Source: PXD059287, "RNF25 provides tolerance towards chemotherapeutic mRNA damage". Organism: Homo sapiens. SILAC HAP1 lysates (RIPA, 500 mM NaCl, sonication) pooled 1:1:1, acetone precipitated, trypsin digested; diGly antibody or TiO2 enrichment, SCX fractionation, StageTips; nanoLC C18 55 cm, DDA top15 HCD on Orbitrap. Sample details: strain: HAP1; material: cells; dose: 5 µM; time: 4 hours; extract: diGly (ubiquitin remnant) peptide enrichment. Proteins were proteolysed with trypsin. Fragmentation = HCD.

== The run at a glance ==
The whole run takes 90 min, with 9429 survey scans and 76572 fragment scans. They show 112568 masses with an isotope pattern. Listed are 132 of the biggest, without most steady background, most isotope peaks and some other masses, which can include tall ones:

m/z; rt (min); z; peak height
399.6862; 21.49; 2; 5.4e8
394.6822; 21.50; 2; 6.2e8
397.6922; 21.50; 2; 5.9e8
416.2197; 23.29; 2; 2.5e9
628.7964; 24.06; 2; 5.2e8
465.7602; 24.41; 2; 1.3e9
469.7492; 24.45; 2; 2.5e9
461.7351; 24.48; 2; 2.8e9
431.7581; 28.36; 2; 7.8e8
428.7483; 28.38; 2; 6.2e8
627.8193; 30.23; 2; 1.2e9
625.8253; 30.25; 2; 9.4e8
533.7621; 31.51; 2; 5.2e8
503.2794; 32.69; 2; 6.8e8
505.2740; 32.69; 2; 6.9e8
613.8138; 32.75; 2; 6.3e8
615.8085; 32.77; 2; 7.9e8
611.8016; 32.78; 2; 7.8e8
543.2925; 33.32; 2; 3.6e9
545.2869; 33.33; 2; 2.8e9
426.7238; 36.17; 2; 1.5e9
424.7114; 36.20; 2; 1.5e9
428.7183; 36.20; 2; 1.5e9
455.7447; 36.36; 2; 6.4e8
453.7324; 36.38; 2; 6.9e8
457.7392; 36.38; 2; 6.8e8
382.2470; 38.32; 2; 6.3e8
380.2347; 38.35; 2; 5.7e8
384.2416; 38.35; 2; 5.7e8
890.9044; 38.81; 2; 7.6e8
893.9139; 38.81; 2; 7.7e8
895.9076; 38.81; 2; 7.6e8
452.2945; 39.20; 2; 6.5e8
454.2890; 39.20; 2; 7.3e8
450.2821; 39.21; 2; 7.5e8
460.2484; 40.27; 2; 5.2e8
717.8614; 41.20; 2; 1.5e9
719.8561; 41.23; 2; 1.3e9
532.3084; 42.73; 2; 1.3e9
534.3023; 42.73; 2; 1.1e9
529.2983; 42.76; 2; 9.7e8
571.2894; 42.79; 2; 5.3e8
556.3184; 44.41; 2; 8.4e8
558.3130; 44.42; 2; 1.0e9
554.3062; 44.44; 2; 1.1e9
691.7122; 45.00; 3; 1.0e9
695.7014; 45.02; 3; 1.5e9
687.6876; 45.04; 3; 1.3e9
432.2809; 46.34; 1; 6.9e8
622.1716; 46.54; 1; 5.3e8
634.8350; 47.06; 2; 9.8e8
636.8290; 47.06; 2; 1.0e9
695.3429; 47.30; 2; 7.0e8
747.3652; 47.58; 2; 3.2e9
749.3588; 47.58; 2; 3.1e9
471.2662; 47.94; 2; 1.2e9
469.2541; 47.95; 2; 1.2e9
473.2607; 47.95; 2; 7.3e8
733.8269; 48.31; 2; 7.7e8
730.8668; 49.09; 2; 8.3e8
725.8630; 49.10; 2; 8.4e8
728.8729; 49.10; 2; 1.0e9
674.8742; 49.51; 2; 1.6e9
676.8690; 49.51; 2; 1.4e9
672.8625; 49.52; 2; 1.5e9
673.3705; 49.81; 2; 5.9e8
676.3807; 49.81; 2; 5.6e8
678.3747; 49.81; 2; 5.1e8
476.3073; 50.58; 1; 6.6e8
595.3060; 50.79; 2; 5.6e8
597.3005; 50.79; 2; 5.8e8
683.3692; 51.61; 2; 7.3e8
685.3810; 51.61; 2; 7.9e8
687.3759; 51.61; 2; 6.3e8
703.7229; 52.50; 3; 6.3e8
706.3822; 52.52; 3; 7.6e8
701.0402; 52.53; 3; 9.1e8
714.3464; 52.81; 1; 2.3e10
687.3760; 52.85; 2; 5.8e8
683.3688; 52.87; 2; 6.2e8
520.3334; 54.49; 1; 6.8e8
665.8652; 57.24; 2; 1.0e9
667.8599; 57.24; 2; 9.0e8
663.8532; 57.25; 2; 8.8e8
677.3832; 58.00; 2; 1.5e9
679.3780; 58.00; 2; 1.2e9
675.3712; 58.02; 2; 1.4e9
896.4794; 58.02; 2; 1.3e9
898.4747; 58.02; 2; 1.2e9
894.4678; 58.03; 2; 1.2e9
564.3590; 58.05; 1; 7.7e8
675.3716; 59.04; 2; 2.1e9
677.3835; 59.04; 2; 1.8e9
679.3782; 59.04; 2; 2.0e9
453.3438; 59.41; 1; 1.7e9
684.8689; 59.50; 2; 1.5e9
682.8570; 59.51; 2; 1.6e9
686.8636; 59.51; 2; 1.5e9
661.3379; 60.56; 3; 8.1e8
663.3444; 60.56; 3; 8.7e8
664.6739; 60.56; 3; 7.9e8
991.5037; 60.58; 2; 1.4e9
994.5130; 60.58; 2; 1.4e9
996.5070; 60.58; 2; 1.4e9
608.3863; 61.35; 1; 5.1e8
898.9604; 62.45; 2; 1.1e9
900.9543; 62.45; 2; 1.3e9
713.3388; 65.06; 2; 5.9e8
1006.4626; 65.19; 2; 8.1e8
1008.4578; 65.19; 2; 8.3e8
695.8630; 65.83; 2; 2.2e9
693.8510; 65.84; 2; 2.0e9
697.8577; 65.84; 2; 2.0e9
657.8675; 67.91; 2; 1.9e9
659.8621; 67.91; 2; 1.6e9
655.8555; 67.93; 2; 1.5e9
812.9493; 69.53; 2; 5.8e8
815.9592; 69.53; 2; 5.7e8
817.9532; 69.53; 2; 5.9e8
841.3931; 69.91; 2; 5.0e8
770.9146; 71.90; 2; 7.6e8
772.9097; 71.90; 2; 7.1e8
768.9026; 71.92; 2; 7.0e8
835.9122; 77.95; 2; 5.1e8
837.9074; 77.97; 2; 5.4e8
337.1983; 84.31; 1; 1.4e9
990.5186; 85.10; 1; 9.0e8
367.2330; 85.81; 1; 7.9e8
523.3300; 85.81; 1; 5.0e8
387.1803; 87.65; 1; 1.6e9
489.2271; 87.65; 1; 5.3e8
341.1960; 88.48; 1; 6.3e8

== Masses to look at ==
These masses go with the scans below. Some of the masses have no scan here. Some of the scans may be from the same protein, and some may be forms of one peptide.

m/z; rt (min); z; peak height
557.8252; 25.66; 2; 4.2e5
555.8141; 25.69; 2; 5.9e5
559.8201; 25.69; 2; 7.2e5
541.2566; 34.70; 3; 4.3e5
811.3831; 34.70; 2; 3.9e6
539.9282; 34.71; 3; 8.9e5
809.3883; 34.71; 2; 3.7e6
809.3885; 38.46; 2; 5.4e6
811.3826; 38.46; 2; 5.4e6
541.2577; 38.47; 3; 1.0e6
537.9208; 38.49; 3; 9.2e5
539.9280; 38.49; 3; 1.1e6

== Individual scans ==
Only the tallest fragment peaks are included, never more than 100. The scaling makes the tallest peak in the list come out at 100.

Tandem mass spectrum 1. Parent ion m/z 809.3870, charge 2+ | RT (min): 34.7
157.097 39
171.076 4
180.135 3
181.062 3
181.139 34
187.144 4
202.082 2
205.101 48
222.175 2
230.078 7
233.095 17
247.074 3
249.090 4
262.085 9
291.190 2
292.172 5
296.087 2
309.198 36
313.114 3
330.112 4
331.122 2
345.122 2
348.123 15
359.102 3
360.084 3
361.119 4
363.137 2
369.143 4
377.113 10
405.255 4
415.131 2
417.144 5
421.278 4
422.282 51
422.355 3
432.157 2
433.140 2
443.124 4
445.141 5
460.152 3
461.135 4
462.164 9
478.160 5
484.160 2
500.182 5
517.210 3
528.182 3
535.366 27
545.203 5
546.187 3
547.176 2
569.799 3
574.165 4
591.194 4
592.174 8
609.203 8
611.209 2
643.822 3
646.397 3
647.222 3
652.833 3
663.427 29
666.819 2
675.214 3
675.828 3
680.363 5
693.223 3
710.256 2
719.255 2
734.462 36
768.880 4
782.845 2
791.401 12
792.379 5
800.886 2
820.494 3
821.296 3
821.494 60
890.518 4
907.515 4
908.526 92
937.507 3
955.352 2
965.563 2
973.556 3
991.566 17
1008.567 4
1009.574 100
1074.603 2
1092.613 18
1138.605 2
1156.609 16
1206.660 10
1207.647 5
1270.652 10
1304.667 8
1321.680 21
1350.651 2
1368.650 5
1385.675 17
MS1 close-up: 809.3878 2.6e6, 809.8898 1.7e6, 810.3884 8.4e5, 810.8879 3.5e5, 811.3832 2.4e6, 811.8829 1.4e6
Peptide call: TMDNM[Oxidation]TSSAQIIQR[Label:13C(6)]
P(correct): 99%
Could also be: -
Fragment annotation:
y1: 181.139
int(DN-CO): 202.082
a2: 205.101
int(DN): 230.078
b2: 233.095
int(MD): 247.074
int(M[Oxidation]T): 249.090
int(NM[Oxidation]): 262.085
y2-H2O: 291.190
y2-NH3: 292.172
y2: 309.198
b3-H2O: 330.112
int(NM[Oxidation]T-H2O): 345.122
b3: 348.123
int(MDN): 361.119
int(NM[Oxidation]T): 363.137
int(DNM[Oxidation]): 377.113
y3-NH3: 405.255
y3: 422.282
b4-NH3: 445.141
b4: 462.164
int(DNM[Oxidation]T): 478.160
y4: 535.366
b5-CH4SO: 545.203
y10-H2O(2+): 569.799
b5-H2O: 591.194
b5-NH3: 592.174
b5: 609.203
y5-NH3: 646.397
y5: 663.427
b6-NH3: 693.223
b6: 710.256
y6: 734.462
y7: 821.494
y8-H2O: 890.518
y8: 908.526
b9: 955.352
y9-H2O: 991.566
y9: 1009.574
y10-CH4SO: 1092.613
y10-H2O: 1138.605
y10: 1156.609
y11-CH4SO: 1206.660
y11: 1270.652
y12-CH4SO: 1321.680
y12-NH3: 1368.650
y12: 1385.675

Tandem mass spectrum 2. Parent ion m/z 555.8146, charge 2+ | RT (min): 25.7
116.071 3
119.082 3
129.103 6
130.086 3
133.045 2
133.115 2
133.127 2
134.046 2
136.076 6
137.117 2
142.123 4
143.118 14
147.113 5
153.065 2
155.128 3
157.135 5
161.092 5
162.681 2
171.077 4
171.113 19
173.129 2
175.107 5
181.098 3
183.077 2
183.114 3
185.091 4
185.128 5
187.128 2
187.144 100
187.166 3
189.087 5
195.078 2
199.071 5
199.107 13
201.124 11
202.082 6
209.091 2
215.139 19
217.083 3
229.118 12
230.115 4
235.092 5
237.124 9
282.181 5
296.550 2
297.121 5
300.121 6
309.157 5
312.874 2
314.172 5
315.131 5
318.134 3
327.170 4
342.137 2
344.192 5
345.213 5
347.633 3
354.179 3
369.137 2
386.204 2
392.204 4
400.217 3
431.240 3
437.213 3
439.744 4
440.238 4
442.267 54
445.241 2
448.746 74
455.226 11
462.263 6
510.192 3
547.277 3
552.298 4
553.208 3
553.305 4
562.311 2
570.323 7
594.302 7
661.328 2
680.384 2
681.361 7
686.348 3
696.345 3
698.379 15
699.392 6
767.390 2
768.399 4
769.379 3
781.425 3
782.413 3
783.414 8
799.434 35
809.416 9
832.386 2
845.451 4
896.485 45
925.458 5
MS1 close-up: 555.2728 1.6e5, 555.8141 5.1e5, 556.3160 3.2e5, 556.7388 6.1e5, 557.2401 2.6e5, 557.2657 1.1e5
Peptide call: TIPTQQPPTK
P(correct): 99%
Could also be: -
Fragment annotation:
y1-H2O: 129.103
y1-NH3: 130.086
y1: 147.113
int(PT-CO): 171.113
int(PT-H2O): 181.098
a2: 187.144
int(PT): 199.107
b2: 215.139
int(TQ): 230.115
y3: 345.213
int(QQP): 354.179
y7(2+): 400.217
y8-H2O(2+): 439.744
y8-NH3(2+): 440.238
y4: 442.267
y8(2+): 448.746
int(PTQQ): 455.226
y5-NH3: 553.305
y5: 570.323
y6-NH3: 681.361
y6: 698.379
y7-H2O: 781.425
y7-NH3: 782.413
y7: 799.434
b8-H2O: 845.451
y8: 896.485

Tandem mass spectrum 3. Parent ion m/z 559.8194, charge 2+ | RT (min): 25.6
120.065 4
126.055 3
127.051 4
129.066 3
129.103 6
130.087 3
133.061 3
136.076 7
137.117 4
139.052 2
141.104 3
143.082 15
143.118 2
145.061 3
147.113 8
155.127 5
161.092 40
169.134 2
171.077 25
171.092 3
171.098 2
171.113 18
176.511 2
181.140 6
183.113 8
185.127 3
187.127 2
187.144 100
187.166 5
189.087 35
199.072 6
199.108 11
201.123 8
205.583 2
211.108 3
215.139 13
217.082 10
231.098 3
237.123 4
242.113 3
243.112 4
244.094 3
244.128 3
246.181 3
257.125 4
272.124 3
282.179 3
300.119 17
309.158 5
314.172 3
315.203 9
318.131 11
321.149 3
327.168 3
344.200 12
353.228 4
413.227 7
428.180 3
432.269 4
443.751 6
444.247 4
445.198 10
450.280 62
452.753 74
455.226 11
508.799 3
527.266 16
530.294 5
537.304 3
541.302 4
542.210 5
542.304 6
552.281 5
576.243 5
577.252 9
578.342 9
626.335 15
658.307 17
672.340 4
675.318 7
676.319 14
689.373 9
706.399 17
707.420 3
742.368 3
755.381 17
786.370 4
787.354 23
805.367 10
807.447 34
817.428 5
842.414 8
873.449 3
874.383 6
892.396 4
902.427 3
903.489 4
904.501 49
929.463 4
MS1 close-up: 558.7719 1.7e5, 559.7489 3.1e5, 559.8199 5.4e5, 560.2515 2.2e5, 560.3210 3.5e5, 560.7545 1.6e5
Relative to scan 2, the neutral mass is about 8.01 Da heavier. Recurring here: scan 2's b2. Moved by the same mass: that scan's y1 to 155.127, y3 to 353.228, y4 to 450.280, y5 to 578.342, y6 to 706.399.
Peptide call: TIPTQQPPTK[Label:13C(6)15N(2)]
P(correct): 99%
Could also be: -
Fragment annotation:
y1-H2O: 137.117
y1: 155.127
a2: 187.144
b2: 215.139
int(PTQ-H2O): 309.158
int(PTQ): 327.168
y3: 353.228
y4-H2O: 432.269
y8-H2O(2+): 443.751
y4: 450.280
y8(2+): 452.753
int(PTQQ): 455.226
b5: 541.302
int(PTQQP): 552.281
y5: 578.342
y6-NH3: 689.373
y6: 706.399
y7: 807.447
y8: 904.501

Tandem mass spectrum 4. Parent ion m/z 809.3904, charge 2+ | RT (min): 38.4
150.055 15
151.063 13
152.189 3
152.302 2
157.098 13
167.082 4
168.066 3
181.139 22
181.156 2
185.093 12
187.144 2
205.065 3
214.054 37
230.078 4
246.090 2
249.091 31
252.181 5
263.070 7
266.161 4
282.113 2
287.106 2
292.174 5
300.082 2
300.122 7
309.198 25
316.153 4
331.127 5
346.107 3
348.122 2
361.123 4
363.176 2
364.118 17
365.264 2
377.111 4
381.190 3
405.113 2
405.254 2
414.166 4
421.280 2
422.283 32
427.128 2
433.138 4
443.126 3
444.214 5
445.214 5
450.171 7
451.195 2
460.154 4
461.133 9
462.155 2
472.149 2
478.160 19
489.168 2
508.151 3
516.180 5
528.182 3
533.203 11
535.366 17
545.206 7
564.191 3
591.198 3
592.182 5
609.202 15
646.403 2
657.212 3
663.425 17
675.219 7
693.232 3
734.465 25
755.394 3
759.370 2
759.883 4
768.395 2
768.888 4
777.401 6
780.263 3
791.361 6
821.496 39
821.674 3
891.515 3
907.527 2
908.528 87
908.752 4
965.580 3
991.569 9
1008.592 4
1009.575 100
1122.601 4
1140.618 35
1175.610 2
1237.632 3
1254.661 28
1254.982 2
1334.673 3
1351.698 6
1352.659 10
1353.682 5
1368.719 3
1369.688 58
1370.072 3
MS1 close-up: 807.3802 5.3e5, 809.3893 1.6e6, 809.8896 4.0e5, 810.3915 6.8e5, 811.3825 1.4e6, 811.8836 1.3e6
Same precursor as scan 1, but 4 min later. A modification may sit on another residue here, which would move the fragments between the two sites. Recurring here: scan 1's y2, y3, y4, y5, y6, y7, y8 and y9.
Peptide call: TM[Oxidation]DNMTSSAQIIQR[Label:13C(6)]
P(correct): 99%
Could also be: -
Fragment annotation:
y1: 181.139
b2-CH4SO: 185.093
int(DN): 230.078
int(NM): 246.090
b2: 249.091
int(M[Oxidation]D): 263.070
y2-NH3: 292.174
b3-CH4SO: 300.122
y2: 309.198
b3-H2O: 346.107
b3: 364.118
int(M[Oxidation]DN): 377.111
y3-NH3: 405.254
b4-CH4SO: 414.166
y3: 422.283
b4-H2O: 460.154
b4-NH3: 461.133
b4: 478.160
int(M[Oxidation]DNM): 508.151
y4: 535.366
b5-CH4SO: 545.206
b5-H2O: 591.198
b5: 609.202
y5-NH3: 646.403
y5: 663.425
y6: 734.465
b7-NH3: 780.263
y7: 821.496
y8: 908.528
y9-H2O: 991.569
y9: 1009.575
y10-H2O: 1122.601
y10: 1140.618
y11-NH3: 1237.632
y11: 1254.661
y12-NH3: 1352.659
y12: 1369.688

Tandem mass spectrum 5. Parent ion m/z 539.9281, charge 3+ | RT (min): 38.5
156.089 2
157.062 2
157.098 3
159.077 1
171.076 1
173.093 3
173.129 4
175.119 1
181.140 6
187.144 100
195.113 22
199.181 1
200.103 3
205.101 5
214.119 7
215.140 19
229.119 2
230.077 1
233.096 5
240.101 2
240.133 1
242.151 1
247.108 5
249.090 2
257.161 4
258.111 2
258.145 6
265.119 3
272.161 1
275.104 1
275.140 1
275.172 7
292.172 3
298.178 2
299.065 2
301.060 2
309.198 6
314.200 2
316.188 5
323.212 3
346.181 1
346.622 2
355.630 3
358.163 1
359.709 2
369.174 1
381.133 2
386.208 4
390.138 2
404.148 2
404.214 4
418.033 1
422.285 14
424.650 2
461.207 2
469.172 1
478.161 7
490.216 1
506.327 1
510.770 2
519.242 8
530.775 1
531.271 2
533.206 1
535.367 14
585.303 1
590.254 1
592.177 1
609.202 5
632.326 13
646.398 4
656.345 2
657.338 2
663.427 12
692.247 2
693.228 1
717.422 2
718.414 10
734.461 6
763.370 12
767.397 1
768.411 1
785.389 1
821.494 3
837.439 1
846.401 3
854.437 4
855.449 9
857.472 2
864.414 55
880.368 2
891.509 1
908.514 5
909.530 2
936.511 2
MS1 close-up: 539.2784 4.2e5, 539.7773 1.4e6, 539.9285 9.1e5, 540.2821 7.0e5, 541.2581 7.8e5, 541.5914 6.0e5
Same neutral mass as scan 1, in a different charge state, but 4 min later. A modification may sit on another residue here, which would move the fragments between the two sites. Shared peaks include that scan's y1, y2, y3, y4, y5, y6, y7 and y8.
Peptide call: TM[Oxidation]DNMTSSAQIIQR[Label:13C(6)]
P(correct): 75%
Could also be: TMDNM[Oxidation]TSSAQIIQR[Label:13C(6)] (confidence 20%)
Fragment annotation under the best match:
y1: 181.140
b2: 249.090
y2-NH3: 292.172
y2: 309.198
y3: 422.285
b4: 478.161
y4: 535.367
b5-NH3: 592.177
b5: 609.202
y5-NH3: 646.398
y5: 663.427
b6-H2O: 692.247
b6-NH3: 693.228
y6: 734.461
y7: 821.494
y8-NH3: 891.509
y8: 908.514

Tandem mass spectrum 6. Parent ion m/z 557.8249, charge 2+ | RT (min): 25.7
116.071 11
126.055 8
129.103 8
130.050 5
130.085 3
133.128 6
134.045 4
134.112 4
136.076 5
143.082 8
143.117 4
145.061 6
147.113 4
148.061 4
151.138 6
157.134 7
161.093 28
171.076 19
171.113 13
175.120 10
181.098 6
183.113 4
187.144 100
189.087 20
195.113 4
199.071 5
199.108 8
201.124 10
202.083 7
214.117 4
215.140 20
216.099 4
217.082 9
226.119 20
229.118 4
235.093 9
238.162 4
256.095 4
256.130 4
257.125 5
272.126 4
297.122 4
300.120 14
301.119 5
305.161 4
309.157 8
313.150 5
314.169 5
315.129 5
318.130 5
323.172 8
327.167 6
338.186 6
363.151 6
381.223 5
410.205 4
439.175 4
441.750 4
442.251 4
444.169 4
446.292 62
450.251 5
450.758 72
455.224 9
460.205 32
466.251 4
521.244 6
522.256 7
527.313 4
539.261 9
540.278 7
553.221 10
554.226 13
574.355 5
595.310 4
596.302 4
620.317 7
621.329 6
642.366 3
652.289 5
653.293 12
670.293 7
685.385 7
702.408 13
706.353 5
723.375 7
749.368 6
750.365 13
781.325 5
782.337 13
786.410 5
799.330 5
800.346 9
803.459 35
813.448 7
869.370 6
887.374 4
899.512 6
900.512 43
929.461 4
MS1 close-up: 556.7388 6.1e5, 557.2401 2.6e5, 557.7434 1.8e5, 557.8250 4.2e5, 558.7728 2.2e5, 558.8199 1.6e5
Against scan 2, the neutral mass is about 4.02 Da heavier. Recurring here: that scan's b2. Shifted by that mass: scan 2's y1 to 151.138, y4 to 446.292, y5 to 574.355, y6 to 702.408, y7 to 803.459.
Peptide call: TIPTQQPPTK[Label:2H(4)]
P(correct): 99%
Could also be: -
Fragment annotation:
y1-H2O: 133.128
y1-NH3: 134.112
y1: 151.138
a2: 187.144
b2: 215.140
int(PTQ-H2O): 309.157
int(QPP): 323.172
int(PTQ): 327.167
y8-H2O(2+): 441.750
y8-NH3(2+): 442.251
y4: 446.292
y8(2+): 450.758
int(PTQQ): 455.224
y5: 574.355
y6-NH3: 685.385
y6: 702.408
y7: 803.459
y8: 900.512

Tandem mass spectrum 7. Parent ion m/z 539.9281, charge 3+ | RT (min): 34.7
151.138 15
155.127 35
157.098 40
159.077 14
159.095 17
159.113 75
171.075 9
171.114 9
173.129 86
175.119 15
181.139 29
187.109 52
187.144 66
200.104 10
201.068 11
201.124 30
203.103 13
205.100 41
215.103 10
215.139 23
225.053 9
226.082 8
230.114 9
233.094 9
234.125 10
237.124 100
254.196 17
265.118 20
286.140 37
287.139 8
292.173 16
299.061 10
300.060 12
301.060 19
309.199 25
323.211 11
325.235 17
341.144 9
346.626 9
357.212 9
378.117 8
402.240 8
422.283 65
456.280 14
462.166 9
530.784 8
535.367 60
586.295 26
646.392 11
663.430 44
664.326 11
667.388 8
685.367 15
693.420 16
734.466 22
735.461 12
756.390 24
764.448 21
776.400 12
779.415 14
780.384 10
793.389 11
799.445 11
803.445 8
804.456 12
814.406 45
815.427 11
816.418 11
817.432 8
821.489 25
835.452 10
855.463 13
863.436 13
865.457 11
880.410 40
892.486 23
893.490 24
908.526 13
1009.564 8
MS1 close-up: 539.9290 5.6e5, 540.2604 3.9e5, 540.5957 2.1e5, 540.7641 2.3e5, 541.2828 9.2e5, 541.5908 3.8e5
Same neutral mass as scan 1, at another charge and at about the same time. The peaks in common include that scan's y2, y3, y4, y5, y6, y7, y8 and y9.
Peptide call: TMDNM[Oxidation]TSSAQIIQR[Label:13C(6)]
P(correct): 98%
Could also be: -
Fragment annotation:
y1: 181.139
a2: 205.100
b2: 233.094
y2-NH3: 292.173
y2: 309.199
y7-H2O(2+): 402.240
y3: 422.283
b4: 462.166
y4: 535.367
y5-NH3: 646.392
y5: 663.430
y6: 734.466
y7-NH3: 804.456
y7: 821.489
y8: 908.526
y9: 1009.564

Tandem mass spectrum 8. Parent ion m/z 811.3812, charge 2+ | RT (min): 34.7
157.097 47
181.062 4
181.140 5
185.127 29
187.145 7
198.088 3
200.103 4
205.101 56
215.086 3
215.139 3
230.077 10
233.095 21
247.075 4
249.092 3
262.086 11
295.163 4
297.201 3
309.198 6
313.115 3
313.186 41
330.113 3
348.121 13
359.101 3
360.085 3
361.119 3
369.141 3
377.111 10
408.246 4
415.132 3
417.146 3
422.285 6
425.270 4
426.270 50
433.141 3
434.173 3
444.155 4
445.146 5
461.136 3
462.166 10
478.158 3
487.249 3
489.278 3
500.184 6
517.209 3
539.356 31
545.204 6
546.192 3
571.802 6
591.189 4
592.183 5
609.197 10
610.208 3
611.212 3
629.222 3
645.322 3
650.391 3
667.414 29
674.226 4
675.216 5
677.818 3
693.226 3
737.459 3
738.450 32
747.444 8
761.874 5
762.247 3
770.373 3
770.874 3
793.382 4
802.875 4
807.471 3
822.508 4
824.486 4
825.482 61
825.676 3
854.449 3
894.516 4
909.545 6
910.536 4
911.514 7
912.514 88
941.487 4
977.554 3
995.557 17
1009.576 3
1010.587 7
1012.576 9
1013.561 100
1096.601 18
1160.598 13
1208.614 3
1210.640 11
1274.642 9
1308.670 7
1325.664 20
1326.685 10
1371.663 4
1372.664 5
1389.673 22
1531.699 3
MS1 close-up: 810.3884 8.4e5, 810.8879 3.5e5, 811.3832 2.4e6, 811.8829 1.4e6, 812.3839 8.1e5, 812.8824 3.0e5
Against scan 4, this peptide measures about 3.98 Da heavier. Recurring here: that scan's b5. Shifted by that mass: that scan's y1 to 185.127, y2 to 313.186, y3 to 426.270, y4 to 539.356, y5 to 667.414.
Peptide call: TMDNM[Oxidation]TSSAQIIQR[Label:13C(6)15N(4)]
P(correct): 99%
Could also be: -
Fragment annotation:
y1: 185.127
int(AQ): 200.103
a2: 205.101
b2-H2O: 215.086
int(DN): 230.077
b2: 233.095
int(MD): 247.075
int(M[Oxidation]T): 249.092
int(NM[Oxidation]): 262.086
y2: 313.186
b3-H2O: 330.113
b3: 348.121
int(MDN): 361.119
int(DNM[Oxidation]): 377.111
y3: 426.270
a4: 434.173
b4-H2O: 444.155
b4: 462.166
int(DNM[Oxidation]T): 478.158
y4: 539.356
b5-CH4SO: 545.204
y10-H2O(2+): 571.802
b5-H2O: 591.189
b5: 609.197
y5-NH3: 650.391
y5: 667.414
b6-NH3: 693.226
y6: 738.450
precursor-NH3(2+): 802.875
y7-H2O: 807.471
y7: 825.482
y8: 912.514
y9-H2O: 995.557
y9: 1013.561
y10-CH4SO: 1096.601
y10: 1160.598
y11-CH4SO: 1210.640
y11: 1274.642
y12-CH4SO: 1325.664
y12-H2O: 1371.663
y12-H2O M+1: 1372.664
y12: 1389.673

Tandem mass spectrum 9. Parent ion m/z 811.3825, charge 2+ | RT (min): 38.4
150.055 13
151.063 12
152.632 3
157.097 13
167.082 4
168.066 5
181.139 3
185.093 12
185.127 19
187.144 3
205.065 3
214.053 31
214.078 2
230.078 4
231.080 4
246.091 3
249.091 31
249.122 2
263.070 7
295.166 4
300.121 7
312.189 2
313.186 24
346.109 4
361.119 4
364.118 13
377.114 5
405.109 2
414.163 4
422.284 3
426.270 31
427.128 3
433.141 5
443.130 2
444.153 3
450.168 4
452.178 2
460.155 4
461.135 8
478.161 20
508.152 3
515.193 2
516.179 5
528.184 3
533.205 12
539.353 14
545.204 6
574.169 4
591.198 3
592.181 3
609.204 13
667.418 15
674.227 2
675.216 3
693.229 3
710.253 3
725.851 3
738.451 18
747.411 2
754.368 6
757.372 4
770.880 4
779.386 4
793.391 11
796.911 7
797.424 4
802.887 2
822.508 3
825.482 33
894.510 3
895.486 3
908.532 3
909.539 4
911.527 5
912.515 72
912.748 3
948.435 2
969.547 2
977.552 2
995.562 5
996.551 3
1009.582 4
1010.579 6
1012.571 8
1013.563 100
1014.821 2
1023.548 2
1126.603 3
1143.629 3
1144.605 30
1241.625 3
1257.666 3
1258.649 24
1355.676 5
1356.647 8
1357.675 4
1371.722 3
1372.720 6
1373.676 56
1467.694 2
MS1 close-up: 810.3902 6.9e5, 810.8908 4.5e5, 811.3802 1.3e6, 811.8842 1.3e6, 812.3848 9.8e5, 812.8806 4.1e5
Same precursor as scan 8, but 4 min later. A modification may sit on another residue here, which would move the fragments between the two sites. Shared peaks include scan 8's y2, y3, y4, y5, y6, y7, y8 and y9.
Peptide call: TM[Oxidation]DNMTSSAQIIQR[Label:13C(6)15N(4)]
P(correct): 99%
Could also be: -
Fragment annotation:
b2-CH4SO: 185.093
y1: 185.127
int(DN): 230.078
b2-H2O: 231.080
int(NM): 246.091
b2: 249.091
int(M[Oxidation]D): 263.070
b3-CH4SO: 300.121
y2: 313.186
b3-H2O: 346.109
int(DNM): 361.119
b3: 364.118
int(M[Oxidation]DN): 377.114
b4-CH4SO: 414.163
y3: 426.270
a4: 450.168
b4-H2O: 460.155
b4-NH3: 461.135
b4: 478.161
int(M[Oxidation]DNM): 508.152
y4: 539.353
b5-CH4SO: 545.204
b5-NH3: 592.181
b5: 609.204
y5: 667.418
b6-NH3: 693.229
b6: 710.253
y6: 738.451
precursor-CH4SO(2+): 779.386
y7: 825.482
y8-H2O: 894.510
y8-NH3: 895.486
y8: 912.515
y9-H2O: 995.562
y9: 1013.563
y10-H2O: 1126.603
y10: 1144.605
y11-NH3: 1241.625
y11: 1258.649
y12-H2O: 1355.676
y12-NH3: 1356.647
y12: 1373.676

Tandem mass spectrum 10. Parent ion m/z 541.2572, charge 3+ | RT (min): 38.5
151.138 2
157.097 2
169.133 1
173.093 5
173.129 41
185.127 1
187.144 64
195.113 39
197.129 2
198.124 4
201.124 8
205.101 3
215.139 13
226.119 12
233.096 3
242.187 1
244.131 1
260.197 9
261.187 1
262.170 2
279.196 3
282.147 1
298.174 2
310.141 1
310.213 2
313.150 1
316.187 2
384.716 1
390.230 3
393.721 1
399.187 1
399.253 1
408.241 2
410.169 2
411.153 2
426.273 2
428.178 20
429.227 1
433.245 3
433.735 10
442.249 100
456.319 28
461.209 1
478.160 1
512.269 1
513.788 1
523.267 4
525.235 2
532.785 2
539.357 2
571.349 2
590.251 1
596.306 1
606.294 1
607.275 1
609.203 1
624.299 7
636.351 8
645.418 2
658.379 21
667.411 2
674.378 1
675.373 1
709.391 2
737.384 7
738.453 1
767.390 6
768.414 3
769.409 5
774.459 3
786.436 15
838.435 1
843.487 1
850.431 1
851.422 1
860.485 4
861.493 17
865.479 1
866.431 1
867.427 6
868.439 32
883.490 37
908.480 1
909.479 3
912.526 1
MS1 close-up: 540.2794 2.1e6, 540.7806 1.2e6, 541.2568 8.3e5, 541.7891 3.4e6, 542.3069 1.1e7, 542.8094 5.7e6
The same neutral mass as scan 9, in a different charge state and at about the same time. A modification may sit on another residue here, which would move the fragments between the two sites. The peaks in common include that scan's b5, y1, y3, y4, y5, y6 and y8.
Peptide call: TMDNM[Oxidation]TSSAQIIQR[Label:13C(6)15N(4)]
P(correct): 60%
Could also be: TM[Oxidation]DNMTSSAQIIQR[Label:13C(6)15N(4)] (confidence 5%)
Fragment annotation under the best match:
y2(2+): 157.097
y1: 185.127
a2: 205.101
b2: 233.096
y3: 426.273
y4: 539.357
b5: 609.203
y5: 667.411
y6: 738.453
y8: 912.526

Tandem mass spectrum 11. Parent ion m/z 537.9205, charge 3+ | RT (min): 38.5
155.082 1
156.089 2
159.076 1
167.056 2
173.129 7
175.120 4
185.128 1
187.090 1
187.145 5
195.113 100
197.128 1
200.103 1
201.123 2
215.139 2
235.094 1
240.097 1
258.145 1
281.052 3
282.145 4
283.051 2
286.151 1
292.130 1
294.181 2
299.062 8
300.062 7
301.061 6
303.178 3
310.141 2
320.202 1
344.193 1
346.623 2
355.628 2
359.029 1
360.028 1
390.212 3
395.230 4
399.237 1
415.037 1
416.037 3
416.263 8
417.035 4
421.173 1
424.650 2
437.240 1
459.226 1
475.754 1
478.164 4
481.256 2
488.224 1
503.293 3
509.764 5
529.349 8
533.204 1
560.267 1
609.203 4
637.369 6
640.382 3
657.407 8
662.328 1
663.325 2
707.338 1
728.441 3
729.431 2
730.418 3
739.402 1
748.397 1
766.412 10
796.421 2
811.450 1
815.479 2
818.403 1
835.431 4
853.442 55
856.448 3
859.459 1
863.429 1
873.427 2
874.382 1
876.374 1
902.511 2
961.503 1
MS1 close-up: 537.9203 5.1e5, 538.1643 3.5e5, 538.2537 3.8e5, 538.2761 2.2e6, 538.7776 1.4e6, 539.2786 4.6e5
Against scan 1, this peptide measures about 6.02 Da lighter. Recurring here: that scan's b5. Moved by the same mass: that scan's y1 to 175.120, y2 to 303.178, y3 to 416.263, y4 to 529.349, y5 to 657.407.
Peptide call: TM[Oxidation]DNMTSSAQIIQR
P(correct): 55%
Could also be: TMDNM[Oxidation]TSSAQIIQR (confidence 30%)
Fragment annotation under the best match:
y1: 175.120
y2-NH3: 286.151
y2: 303.178
y3-NH3: 399.237
y3: 416.263
b4: 478.164
y4: 529.349
b5: 609.203
y5-NH3: 640.382
y5: 657.407
y6: 728.441
y7: 815.479
y8: 902.511

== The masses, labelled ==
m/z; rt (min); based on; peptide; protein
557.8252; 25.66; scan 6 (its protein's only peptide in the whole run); TIPTQQPPTK[Label:2H(4)]; SH3D19 (rests on one peptide)
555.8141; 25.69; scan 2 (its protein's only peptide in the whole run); TIPTQQPPTK; SH3D19 (rests on one peptide)
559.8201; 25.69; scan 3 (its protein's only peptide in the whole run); TIPTQQPPTK[Label:13C(6)15N(2)]; SH3D19 (rests on one peptide)
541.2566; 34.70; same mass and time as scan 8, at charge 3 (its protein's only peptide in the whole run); TMDNM[Oxidation]TSSAQIIQR[Label:13C(6)15N(4)]; RBM7 (rests on one peptide)
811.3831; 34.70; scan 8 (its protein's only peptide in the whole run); TMDNM[Oxidation]TSSAQIIQR[Label:13C(6)15N(4)]; RBM7 (rests on one peptide)
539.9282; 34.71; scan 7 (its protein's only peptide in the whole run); TMDNM[Oxidation]TSSAQIIQR[Label:13C(6)]; RBM7 (rests on one peptide)
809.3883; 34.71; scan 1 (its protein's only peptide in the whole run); TMDNM[Oxidation]TSSAQIIQR[Label:13C(6)]; RBM7 (rests on one peptide)
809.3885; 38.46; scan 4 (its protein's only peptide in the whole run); TM[Oxidation]DNMTSSAQIIQR[Label:13C(6)]; RBM7 (rests on one peptide)
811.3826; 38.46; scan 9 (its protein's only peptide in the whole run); TM[Oxidation]DNMTSSAQIIQR[Label:13C(6)15N(4)]; RBM7 (rests on one peptide)
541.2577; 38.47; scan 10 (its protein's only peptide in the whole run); TMDNM[Oxidation]TSSAQIIQR[Label:13C(6)15N(4)] (uncertain); RBM7, if the peptide is right (rests on one peptide)
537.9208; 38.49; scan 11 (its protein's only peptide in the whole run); TM[Oxidation]DNMTSSAQIIQR (site uncertain); RBM7 (rests on one peptide)
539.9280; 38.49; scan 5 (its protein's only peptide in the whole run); TM[Oxidation]DNMTSSAQIIQR[Label:13C(6)] (site uncertain); RBM7 (rests on one peptide)